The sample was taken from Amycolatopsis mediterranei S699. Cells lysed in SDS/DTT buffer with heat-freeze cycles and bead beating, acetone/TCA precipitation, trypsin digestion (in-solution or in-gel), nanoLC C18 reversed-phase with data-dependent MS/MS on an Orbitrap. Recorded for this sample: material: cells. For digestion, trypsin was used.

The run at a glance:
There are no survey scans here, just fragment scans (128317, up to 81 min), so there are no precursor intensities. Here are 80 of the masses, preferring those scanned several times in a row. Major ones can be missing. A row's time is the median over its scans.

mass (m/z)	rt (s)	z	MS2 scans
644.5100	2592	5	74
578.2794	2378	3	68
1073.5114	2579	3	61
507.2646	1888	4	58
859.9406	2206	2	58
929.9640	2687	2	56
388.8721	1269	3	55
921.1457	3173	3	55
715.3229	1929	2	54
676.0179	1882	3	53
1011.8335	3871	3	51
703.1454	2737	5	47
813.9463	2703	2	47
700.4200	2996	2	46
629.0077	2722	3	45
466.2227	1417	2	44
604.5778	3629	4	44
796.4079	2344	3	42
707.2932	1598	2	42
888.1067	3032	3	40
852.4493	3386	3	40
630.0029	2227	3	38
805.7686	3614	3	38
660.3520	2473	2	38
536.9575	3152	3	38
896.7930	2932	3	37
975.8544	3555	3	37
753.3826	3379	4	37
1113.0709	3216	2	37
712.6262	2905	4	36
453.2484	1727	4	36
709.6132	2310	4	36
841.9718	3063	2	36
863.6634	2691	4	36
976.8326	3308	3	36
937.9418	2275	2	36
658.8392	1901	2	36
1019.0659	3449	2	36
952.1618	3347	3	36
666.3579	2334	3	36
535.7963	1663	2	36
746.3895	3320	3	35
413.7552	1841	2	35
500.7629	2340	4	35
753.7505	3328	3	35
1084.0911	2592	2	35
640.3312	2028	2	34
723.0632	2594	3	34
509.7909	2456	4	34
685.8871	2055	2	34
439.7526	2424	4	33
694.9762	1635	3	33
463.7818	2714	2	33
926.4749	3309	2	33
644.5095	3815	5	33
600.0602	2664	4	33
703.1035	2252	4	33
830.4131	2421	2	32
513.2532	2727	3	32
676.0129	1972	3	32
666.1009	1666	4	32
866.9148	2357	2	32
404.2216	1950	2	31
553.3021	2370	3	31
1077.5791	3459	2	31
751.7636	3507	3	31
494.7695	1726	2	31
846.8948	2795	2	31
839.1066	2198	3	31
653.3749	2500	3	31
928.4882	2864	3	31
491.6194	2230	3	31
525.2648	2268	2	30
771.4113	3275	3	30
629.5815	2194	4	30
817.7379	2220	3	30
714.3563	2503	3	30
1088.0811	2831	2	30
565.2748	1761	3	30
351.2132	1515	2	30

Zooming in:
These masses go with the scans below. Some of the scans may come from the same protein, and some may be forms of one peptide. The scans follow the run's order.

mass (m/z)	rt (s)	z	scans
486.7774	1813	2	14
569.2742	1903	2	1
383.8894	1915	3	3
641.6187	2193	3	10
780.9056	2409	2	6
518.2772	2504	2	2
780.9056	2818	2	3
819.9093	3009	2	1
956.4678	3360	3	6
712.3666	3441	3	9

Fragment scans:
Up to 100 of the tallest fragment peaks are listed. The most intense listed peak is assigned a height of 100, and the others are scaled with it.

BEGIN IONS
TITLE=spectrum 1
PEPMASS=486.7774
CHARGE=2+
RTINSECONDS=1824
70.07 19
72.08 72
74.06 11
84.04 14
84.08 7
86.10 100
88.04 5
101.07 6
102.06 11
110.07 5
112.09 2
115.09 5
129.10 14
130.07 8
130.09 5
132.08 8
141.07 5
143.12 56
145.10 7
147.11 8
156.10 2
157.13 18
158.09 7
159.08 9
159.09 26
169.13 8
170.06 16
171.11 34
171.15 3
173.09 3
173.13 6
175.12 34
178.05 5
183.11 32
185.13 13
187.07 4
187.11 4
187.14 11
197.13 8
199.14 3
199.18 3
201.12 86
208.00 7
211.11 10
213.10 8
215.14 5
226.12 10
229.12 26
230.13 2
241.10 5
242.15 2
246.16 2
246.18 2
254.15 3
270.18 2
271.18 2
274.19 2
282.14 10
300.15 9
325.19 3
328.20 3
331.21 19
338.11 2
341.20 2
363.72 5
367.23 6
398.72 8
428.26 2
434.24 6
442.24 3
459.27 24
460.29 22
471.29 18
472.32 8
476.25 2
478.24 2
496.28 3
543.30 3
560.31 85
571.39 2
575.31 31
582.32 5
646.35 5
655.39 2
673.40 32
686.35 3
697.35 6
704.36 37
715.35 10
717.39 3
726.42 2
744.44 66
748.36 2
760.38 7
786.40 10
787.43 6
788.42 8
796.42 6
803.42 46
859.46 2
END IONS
Peptide matches:
* EVALTQGVR (secure)
Ion assignments: {"175.12": "y1", "274.19": "y2", "331.21": "y3", "459.27": "y4", "560.31": "y5", "673.40": "y6", "744.44": "y7", "229.12": "b2", "300.15": "b3", "158.09": "y1-NH3", "442.24": "y4-NH3", "655.39": "y6-H2O", "328.20": "y6-H2O^2", "726.42": "y7-H2O", "363.72": "y7-H2O^2", "211.11": "b2-H2O", "282.14": "b3-H2O", "496.28": "b5-H2O", "102.06": "a1", "201.12": "a2", "143.12": "internal VA-CO", "171.11": "internal VA", "187.14": "internal LT-CO", "197.13": "internal LT-H2O", "215.14": "internal LT", "72.08": "imm. V", "74.06": "imm. T", "84.04": "imm. E-H2O", "86.10": "imm. L/I", "101.07": "imm. Q", "112.09": "imm. R-NH3"}
Apparently also in the isolation window: IAAAGLTEAR (2+, m/z 486.78): b2 185.13, y2 246.16, y6 646.35, y7 717.39, y8 788.42, y9 859.46

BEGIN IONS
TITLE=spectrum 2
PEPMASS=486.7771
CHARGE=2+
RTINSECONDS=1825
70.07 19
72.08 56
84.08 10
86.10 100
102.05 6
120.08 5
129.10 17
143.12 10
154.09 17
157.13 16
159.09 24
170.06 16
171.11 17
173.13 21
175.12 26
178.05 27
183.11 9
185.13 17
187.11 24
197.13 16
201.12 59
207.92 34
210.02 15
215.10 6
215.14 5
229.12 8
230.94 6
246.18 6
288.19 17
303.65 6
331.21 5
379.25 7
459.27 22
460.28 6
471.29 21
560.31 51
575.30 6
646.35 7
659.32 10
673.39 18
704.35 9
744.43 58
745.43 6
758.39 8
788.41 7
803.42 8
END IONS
Same precursor as scan 1 and at about the same time. Recurring here: scan 1's b2, y1, y3, y4, y5, y6 and y7.
Peptide matches:
* EVALTQGVR (secure)
Ion assignments: {"175.12": "y1", "331.21": "y3", "459.27": "y4", "560.31": "y5", "673.39": "y6", "744.43": "y7", "229.12": "b2", "102.05": "a1", "201.12": "a2", "143.12": "internal VA-CO", "157.13": "internal AL-CO", "171.11": "internal VA", "185.13": "internal AL", "197.13": "internal LT-H2O", "215.14": "internal LT", "72.08": "imm. V", "86.10": "imm. L/I"}

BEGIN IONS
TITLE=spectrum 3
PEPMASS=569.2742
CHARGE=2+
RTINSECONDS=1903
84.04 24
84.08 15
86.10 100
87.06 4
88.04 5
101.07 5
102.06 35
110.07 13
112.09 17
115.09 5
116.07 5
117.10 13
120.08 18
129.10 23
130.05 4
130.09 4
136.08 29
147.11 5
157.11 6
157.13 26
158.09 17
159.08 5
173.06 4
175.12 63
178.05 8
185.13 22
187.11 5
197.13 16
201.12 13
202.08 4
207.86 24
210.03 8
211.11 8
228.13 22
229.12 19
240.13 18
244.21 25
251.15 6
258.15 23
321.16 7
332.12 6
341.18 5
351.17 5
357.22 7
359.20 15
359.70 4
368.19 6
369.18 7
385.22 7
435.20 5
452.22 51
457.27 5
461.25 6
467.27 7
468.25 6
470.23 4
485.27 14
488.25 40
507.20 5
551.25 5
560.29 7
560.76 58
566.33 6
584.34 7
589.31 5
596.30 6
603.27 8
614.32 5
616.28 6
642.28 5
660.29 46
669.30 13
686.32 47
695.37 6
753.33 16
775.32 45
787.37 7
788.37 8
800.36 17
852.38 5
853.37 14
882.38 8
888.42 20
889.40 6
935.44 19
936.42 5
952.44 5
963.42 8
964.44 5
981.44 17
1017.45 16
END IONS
Peptide matches:
* RVEWDNYR (secure)
Ion assignments: {"175.12": "y1", "452.22": "y3", "753.33": "y5", "882.38": "y6", "981.44": "y7", "385.22": "b3", "686.32": "b5", "800.36": "b6", "963.42": "b7", "157.11": "y1-H2O", "158.09": "y1-NH3", "321.16": "y2-NH3", "435.20": "y3-NH3", "368.19": "b3-NH3", "669.30": "b5-NH3", "357.22": "a3", "935.44": "a7", "560.76": "prec-NH3^2", "84.04": "imm. E-H2O", "87.06": "imm. N", "88.04": "imm. D", "102.06": "imm. E", "112.09": "imm. R-NH3", "136.08": "imm. Y"}

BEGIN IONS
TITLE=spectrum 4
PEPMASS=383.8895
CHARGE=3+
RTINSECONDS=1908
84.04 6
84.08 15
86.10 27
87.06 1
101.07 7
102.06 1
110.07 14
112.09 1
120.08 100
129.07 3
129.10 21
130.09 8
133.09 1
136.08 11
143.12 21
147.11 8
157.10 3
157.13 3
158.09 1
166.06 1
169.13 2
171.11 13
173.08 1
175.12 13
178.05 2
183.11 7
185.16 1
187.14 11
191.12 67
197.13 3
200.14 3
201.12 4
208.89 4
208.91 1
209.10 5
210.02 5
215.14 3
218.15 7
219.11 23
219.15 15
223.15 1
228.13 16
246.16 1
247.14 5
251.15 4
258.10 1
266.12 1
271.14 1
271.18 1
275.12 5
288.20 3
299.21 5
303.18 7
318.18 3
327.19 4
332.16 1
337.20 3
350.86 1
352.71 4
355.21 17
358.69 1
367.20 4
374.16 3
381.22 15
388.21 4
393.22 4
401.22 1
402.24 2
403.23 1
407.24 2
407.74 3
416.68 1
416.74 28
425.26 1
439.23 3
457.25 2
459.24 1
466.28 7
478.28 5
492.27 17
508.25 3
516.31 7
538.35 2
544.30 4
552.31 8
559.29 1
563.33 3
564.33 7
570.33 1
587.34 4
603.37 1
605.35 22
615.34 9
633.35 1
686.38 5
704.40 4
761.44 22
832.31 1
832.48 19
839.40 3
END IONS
Peptide matches:
* AFVAGVLHHAK (secure)
Ion assignments: {"147.11": "y1", "218.15": "y2", "355.21": "y3", "492.27": "y4", "605.35": "y5", "303.18": "y5^2", "761.44": "y7", "381.22": "y7^2", "832.48": "y8", "416.74": "y8^2", "466.28": "y9^2", "219.11": "b2", "318.18": "b3", "129.10": "y1-H2O", "130.09": "y1-NH3", "200.14": "y2-H2O", "201.12": "y2-NH3", "337.20": "y3-H2O", "191.12": "a2", "101.07": "internal AG-CO", "129.07": "internal AG", "143.12": "internal VA-CO", "157.10": "internal GV", "171.11": "internal VA", "209.10": "internal HA", "219.15": "internal FV-CO", "223.15": "internal LH-CO", "228.13": "internal VAG", "247.14": "internal FV", "251.15": "internal LH", "275.12": "internal HH", "388.21": "internal LHH", "407.24": "internal GVLH", "459.24": "internal LHHA", "84.08": "imm. K-NH3", "86.10": "imm. L/I", "110.07": "imm. H", "120.08": "imm. F"}

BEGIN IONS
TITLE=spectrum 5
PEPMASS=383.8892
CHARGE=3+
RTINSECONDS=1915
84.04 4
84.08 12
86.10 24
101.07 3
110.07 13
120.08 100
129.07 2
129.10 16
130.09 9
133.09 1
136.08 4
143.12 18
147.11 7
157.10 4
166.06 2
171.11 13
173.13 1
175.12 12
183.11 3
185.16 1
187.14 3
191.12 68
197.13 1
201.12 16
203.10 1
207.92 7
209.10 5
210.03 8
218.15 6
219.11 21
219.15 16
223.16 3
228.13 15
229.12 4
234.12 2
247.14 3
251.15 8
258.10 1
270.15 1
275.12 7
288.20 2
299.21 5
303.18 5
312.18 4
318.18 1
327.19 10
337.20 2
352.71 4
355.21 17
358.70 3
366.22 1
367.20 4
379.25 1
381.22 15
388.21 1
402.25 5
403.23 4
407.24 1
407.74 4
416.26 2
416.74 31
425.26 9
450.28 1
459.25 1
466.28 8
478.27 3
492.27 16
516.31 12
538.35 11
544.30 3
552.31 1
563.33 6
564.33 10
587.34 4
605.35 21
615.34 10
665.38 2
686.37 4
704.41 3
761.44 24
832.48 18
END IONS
The same precursor as scan 4 and at about the same time. Shared peaks include that scan's y4, y5, y5^2, y7, y7^2, y8, y8^2 and y9^2.
Peptide matches:
* AFVAGVLHHAK (secure)
Ion assignments: {"147.11": "y1", "218.15": "y2", "355.21": "y3", "492.27": "y4", "605.35": "y5", "303.18": "y5^2", "704.41": "y6", "352.71": "y6^2", "761.44": "y7", "381.22": "y7^2", "832.48": "y8", "416.74": "y8^2", "466.28": "y9^2", "219.11": "b2", "318.18": "b3", "129.10": "y1-H2O", "130.09": "y1-NH3", "201.12": "y2-NH3", "337.20": "y3-H2O", "191.12": "a2", "101.07": "internal AG-CO", "129.07": "internal AG", "143.12": "internal VA-CO", "157.10": "internal GV", "171.11": "internal VA", "209.10": "internal HA", "219.15": "internal FV-CO", "223.16": "internal LH-CO", "228.13": "internal VAG", "247.14": "internal FV", "251.15": "internal LH", "275.12": "internal HH", "388.21": "internal LHH", "407.24": "internal GVLH", "459.25": "internal LHHA", "84.08": "imm. K-NH3", "86.10": "imm. L/I", "110.07": "imm. H", "120.08": "imm. F"}

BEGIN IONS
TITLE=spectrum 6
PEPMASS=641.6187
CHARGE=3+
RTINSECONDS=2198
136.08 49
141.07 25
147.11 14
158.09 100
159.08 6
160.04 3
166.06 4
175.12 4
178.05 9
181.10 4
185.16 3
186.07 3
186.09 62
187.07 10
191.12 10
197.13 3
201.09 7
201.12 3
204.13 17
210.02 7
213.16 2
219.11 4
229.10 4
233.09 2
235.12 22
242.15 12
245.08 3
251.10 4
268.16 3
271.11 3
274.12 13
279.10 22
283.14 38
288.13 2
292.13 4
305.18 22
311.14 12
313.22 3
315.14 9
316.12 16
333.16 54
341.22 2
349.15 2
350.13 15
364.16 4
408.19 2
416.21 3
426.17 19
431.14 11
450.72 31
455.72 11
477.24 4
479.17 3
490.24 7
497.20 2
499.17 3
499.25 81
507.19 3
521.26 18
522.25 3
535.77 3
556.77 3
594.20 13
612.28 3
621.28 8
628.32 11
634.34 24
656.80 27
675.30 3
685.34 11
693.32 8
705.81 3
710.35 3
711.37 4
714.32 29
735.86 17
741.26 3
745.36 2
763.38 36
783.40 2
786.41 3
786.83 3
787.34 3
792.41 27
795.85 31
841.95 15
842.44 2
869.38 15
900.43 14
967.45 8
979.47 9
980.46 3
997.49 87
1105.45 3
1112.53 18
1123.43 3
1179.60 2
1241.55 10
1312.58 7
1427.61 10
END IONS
Peptide matches:
* NAFYDAEDPHELSETGK (secure)
Ion assignments: {"147.11": "y1", "204.13": "y2", "305.18": "y3", "521.26": "y5", "634.34": "y6", "763.38": "y7", "900.43": "y8", "450.72": "y8^2", "997.49": "y9", "499.25": "y9^2", "1112.53": "y10", "556.77": "y10^2", "1241.55": "y11", "621.28": "y11^2", "1312.58": "y12", "656.80": "y12^2", "1427.61": "y13", "714.32": "y13^2", "795.85": "y14^2", "869.38": "y15^2", "186.09": "b2", "333.16": "b3", "416.21": "y4-H2O", "745.36": "y7-H2O", "979.47": "y9-H2O", "980.46": "y9-NH3", "490.24": "y9-H2O^2", "612.28": "y11-H2O^2", "705.81": "y13-NH3^2", "786.83": "y14-H2O^2", "787.34": "y14-NH3^2", "315.14": "b3-H2O", "158.09": "a2", "141.07": "internal TG-H2O", "159.08": "internal TG", "187.07": "internal DA", "191.12": "internal AF-CO", "201.09": "internal AE", "201.12": "internal LS", "219.11": "internal AF", "235.12": "internal PH", "245.08": "internal ED", "251.10": "internal YD-CO", "279.10": "internal YD", "283.14": "internal FY-CO", "311.14": "internal FY", "350.13": "internal YDA", "364.16": "internal PHE", "426.17": "internal FYD", "431.14": "internal DAED", "477.24": "internal PHEL", "479.17": "internal YDAE", "497.20": "internal AFYD", "693.32": "internal PHELSE", "136.08": "imm. Y"}

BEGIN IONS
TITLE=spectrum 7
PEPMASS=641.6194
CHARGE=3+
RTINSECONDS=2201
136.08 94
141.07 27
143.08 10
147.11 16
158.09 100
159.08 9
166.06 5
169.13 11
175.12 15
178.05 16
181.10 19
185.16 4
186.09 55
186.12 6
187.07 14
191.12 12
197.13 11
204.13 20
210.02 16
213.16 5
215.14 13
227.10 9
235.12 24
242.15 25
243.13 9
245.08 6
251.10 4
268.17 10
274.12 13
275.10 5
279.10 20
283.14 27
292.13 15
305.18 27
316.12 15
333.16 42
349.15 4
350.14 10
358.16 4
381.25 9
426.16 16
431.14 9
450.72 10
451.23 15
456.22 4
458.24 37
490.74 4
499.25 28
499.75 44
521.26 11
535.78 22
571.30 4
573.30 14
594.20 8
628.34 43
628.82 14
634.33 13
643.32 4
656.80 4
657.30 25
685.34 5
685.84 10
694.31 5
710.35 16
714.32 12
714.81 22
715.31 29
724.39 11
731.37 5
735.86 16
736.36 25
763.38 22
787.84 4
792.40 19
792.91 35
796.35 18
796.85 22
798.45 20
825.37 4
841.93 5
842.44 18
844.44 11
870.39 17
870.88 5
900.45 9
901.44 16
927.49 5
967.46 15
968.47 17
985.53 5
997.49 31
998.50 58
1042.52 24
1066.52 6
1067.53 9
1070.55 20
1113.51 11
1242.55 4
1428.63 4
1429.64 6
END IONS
The same precursor as scan 6 and at about the same time. The peaks in common include that scan's y6, y7, y8, y8^2, y9, y9^2, y12^2 and y13^2.
Peptide matches:
* NAFYDAEDPHELSETGK (secure)
Ion assignments: {"147.11": "y1", "204.13": "y2", "305.18": "y3", "521.26": "y5", "634.33": "y6", "763.38": "y7", "900.45": "y8", "450.72": "y8^2", "997.49": "y9", "499.25": "y9^2", "656.80": "y12^2", "714.32": "y13^2", "186.09": "b2", "333.16": "b3", "186.12": "y2-H2O", "490.74": "y9-NH3^2", "158.09": "a2", "350.14": "internal YDA", "426.16": "internal FYD", "431.14": "internal DAED", "136.08": "imm. Y"}

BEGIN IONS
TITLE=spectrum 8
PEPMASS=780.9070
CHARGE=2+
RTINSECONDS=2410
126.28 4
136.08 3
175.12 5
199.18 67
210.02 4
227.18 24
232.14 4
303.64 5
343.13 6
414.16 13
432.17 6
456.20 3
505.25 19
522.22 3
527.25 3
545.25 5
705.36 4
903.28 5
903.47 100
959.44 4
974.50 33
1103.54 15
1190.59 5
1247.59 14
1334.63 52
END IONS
Peptide matches:
* LISGSEAPTTVSWGR (secure)
Ion assignments: {"175.12": "y1", "232.14": "y2", "505.25": "y4", "705.36": "y6", "903.47": "y8", "974.50": "y9", "1103.54": "y10", "1190.59": "y11", "1247.59": "y12", "1334.63": "y13", "227.18": "b2", "199.18": "a2"}

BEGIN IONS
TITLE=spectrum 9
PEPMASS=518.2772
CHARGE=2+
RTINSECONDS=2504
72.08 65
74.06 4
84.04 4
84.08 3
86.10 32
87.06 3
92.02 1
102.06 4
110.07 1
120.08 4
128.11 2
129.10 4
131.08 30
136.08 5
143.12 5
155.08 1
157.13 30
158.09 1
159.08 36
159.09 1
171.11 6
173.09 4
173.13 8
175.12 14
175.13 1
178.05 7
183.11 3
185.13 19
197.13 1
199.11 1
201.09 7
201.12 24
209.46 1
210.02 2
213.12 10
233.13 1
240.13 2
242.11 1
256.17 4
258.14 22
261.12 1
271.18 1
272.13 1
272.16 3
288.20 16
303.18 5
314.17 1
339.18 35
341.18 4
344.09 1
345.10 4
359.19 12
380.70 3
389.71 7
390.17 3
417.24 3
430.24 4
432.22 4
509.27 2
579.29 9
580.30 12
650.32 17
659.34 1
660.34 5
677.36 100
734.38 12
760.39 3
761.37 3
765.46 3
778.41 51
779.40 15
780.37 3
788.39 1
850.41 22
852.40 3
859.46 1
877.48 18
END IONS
Peptide matches:
* SAVTPYELR (secure)
Ion assignments: {"175.12": "y1", "288.20": "y2", "417.24": "y3", "580.30": "y4", "677.36": "y5", "339.18": "y5^2", "778.41": "y6", "389.71": "y6^2", "877.48": "y7", "159.08": "b2", "258.14": "b3", "359.19": "b4", "158.09": "y1-NH3", "271.18": "y2-NH3", "660.34": "y5-NH3", "760.39": "y6-H2O", "380.70": "y6-H2O^2", "859.46": "y7-H2O", "430.24": "y7-H2O^2", "240.13": "b3-H2O", "341.18": "b4-H2O", "131.08": "a2", "509.27": "prec-H2O^2", "143.12": "internal AV-CO", "171.11": "internal AV", "173.13": "internal VT-CO", "183.11": "internal VT-H2O", "199.11": "internal TP", "201.12": "internal VT", "233.13": "internal PY-CO", "261.12": "internal PY", "272.16": "internal AVT", "390.17": "internal PYE", "72.08": "imm. V", "74.06": "imm. T", "84.04": "imm. E-H2O", "86.10": "imm. L/I", "102.06": "imm. E", "136.08": "imm. Y"}

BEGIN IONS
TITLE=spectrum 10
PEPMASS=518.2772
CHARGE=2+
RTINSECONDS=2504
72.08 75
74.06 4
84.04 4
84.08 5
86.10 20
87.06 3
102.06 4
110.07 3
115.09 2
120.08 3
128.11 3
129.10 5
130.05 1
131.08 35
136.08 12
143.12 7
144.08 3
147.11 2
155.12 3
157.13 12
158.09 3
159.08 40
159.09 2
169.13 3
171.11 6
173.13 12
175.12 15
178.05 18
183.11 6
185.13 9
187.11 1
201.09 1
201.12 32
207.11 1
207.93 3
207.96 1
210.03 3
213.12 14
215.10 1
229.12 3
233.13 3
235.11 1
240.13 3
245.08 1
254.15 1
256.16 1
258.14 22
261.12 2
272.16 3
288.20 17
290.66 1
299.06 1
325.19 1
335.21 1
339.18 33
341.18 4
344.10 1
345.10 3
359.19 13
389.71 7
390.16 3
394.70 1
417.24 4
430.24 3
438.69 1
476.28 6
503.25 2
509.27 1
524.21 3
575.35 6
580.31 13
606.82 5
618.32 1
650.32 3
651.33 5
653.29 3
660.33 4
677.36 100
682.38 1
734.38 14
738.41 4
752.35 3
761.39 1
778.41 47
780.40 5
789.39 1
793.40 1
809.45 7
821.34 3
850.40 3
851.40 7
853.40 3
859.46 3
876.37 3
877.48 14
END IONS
Same precursor as scan 9 and at about the same time. Recurring here: scan 9's y2, y3, y4, y5, y5^2, y6, y6^2 and y7.
Peptide matches:
* SAVTPYELR (secure)
Ion assignments: {"175.12": "y1", "288.20": "y2", "417.24": "y3", "580.31": "y4", "290.66": "y4^2", "677.36": "y5", "339.18": "y5^2", "778.41": "y6", "389.71": "y6^2", "877.48": "y7", "159.08": "b2", "258.14": "b3", "359.19": "b4", "158.09": "y1-NH3", "660.33": "y5-NH3", "859.46": "y7-H2O", "430.24": "y7-H2O^2", "240.13": "b3-H2O", "341.18": "b4-H2O", "131.08": "a2", "509.27": "prec-H2O^2", "143.12": "internal AV-CO", "171.11": "internal AV", "173.13": "internal VT-CO", "183.11": "internal VT-H2O", "201.12": "internal VT", "233.13": "internal PY-CO", "254.15": "internal AVT-H2O", "261.12": "internal PY", "272.16": "internal AVT", "390.16": "internal PYE", "503.25": "internal PYEL", "72.08": "imm. V", "74.06": "imm. T", "84.04": "imm. E-H2O", "86.10": "imm. L/I", "102.06": "imm. E", "136.08": "imm. Y"}

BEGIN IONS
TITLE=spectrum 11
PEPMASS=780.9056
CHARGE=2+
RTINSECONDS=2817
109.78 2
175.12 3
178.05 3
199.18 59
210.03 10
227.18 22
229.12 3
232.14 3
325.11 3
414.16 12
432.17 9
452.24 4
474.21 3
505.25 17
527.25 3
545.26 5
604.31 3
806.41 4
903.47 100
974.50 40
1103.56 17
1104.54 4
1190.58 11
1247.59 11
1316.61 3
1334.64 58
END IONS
The same precursor as scan 8, but 7 min later. Recurring here: scan 8's y2, y4, y8, y9, y10, y11, y12 and y13.
Peptide matches:
* LISGSEAPTTVSWGR (secure)
Ion assignments: {"175.12": "y1", "232.14": "y2", "505.25": "y4", "604.31": "y5", "806.41": "y7", "903.47": "y8", "452.24": "y8^2", "974.50": "y9", "1103.56": "y10", "1190.58": "y11", "1247.59": "y12", "1334.64": "y13", "227.18": "b2", "1316.61": "y13-H2O", "199.18": "a2"}

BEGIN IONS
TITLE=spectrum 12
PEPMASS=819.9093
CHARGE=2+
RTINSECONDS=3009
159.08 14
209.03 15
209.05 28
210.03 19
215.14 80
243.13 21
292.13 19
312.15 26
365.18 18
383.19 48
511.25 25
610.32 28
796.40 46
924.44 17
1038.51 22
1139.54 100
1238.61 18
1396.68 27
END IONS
Peptide matches:
* EISAVTNQWVNSYK (secure)
Ion assignments: {"511.25": "y4", "610.32": "y5", "796.40": "y6", "924.44": "y7", "1038.51": "y8", "1139.54": "y9", "1238.61": "y10", "1396.68": "y12", "243.13": "b2", "312.15": "b3-H2O", "383.19": "b4-H2O", "215.14": "a2", "159.08": "internal SA"}

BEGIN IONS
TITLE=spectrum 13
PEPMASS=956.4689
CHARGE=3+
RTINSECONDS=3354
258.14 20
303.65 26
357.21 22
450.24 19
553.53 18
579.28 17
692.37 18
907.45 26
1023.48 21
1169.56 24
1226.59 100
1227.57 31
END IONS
Peptide matches:
* SVAVAPAELEGAFNDGIGFDGSAIEGFAR (probable)
Ion assignments: {"450.24": "y4", "579.28": "y5", "692.37": "y6", "907.45": "y9", "1169.56": "y11", "1226.59": "y12", "258.14": "b3", "357.21": "b4"}

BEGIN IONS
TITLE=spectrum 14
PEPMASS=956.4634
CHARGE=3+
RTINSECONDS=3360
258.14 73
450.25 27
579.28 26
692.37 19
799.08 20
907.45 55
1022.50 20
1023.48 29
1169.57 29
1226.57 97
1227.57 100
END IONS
Same precursor as scan 13 and at about the same time. Shared peaks include scan 13's b3, y4, y5, y6, y9, y11 and y12.
Peptide matches:
* SVAVAPAELEGAFNDGIGFDGSAIEGFAR (probable)
Ion assignments: {"450.25": "y4", "579.28": "y5", "692.37": "y6", "907.45": "y9", "1022.50": "y10", "1169.57": "y11", "1226.57": "y12", "258.14": "b3", "1227.57": "y12 M+1"}

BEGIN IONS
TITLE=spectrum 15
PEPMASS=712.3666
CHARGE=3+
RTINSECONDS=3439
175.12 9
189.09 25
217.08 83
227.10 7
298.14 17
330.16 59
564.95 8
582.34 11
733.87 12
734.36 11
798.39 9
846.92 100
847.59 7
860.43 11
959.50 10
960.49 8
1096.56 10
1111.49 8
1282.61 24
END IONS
Peptide matches:
* SELLPEALGEHVYDFFLR (secure)
Ion assignments: {"175.12": "y1", "582.34": "y4", "860.43": "y6", "959.50": "y7", "1096.56": "y8", "1282.61": "y10", "733.87": "y12^2", "798.39": "y13^2", "846.92": "y14^2", "217.08": "b2", "330.16": "b3", "189.09": "a2", "227.10": "internal PE", "298.14": "internal PEA"}

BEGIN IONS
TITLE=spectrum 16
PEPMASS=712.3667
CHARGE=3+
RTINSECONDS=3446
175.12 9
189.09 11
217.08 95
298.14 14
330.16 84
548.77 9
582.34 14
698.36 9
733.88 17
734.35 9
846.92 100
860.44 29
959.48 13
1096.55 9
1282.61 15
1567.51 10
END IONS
The same precursor as scan 15 and at about the same time. Recurring here: that scan's b2, b3, y1, y4, y8, y10, y12^2 and y14^2.
Peptide matches:
* SELLPEALGEHVYDFFLR (secure)
Ion assignments: {"175.12": "y1", "582.34": "y4", "1096.55": "y8", "548.77": "y8^2", "1282.61": "y10", "698.36": "y11^2", "733.88": "y12^2", "846.92": "y14^2", "217.08": "b2", "330.16": "b3", "189.09": "a2", "298.14": "internal PEA"}

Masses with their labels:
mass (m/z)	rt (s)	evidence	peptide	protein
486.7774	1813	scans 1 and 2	EVALTQGVR	Glutamine synthetase (A0A9R0NSD4)
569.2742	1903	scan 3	RVEWDNYR	Glutamine synthetase (A0A9R0NSD4)
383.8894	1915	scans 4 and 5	AFVAGVLHHAK	Glutamine synthetase (A0A9R0NSD4)
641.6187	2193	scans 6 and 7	NAFYDAEDPHELSETGK	Glutamine synthetase (A0A9R0NSD4)
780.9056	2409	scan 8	LISGSEAPTTVSWGR	Glutamine synthetase (A0A9R0NSD4)
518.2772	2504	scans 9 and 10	SAVTPYELR	Glutamine synthetase (A0A9R0NSD4)
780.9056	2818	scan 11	LISGSEAPTTVSWGR	Glutamine synthetase (A0A9R0NSD4)
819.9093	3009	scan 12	EISAVTNQWVNSYK	Glutamine synthetase (A0A9R0NSD4)
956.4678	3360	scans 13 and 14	SVAVAPAELEGAFNDGIGFDGSAIEGFAR	Glutamine synthetase (A0A9R0NSD4)
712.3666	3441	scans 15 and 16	SELLPEALGEHVYDFFLR	Glutamine synthetase (A0A9R0NSD4)

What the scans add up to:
- Scans 1, 2, 3, 4, 5, 6, 7, 8, 9, 10, 11, 12, 13, 14, 15 and 16: 9 peptides of Glutamine synthetase (RAM_06190, A0A9R0NSD4). These scans cover residues 33-61, 220-228, 256-297, 299-313, 405-422 and 425-441 of its 447 residues.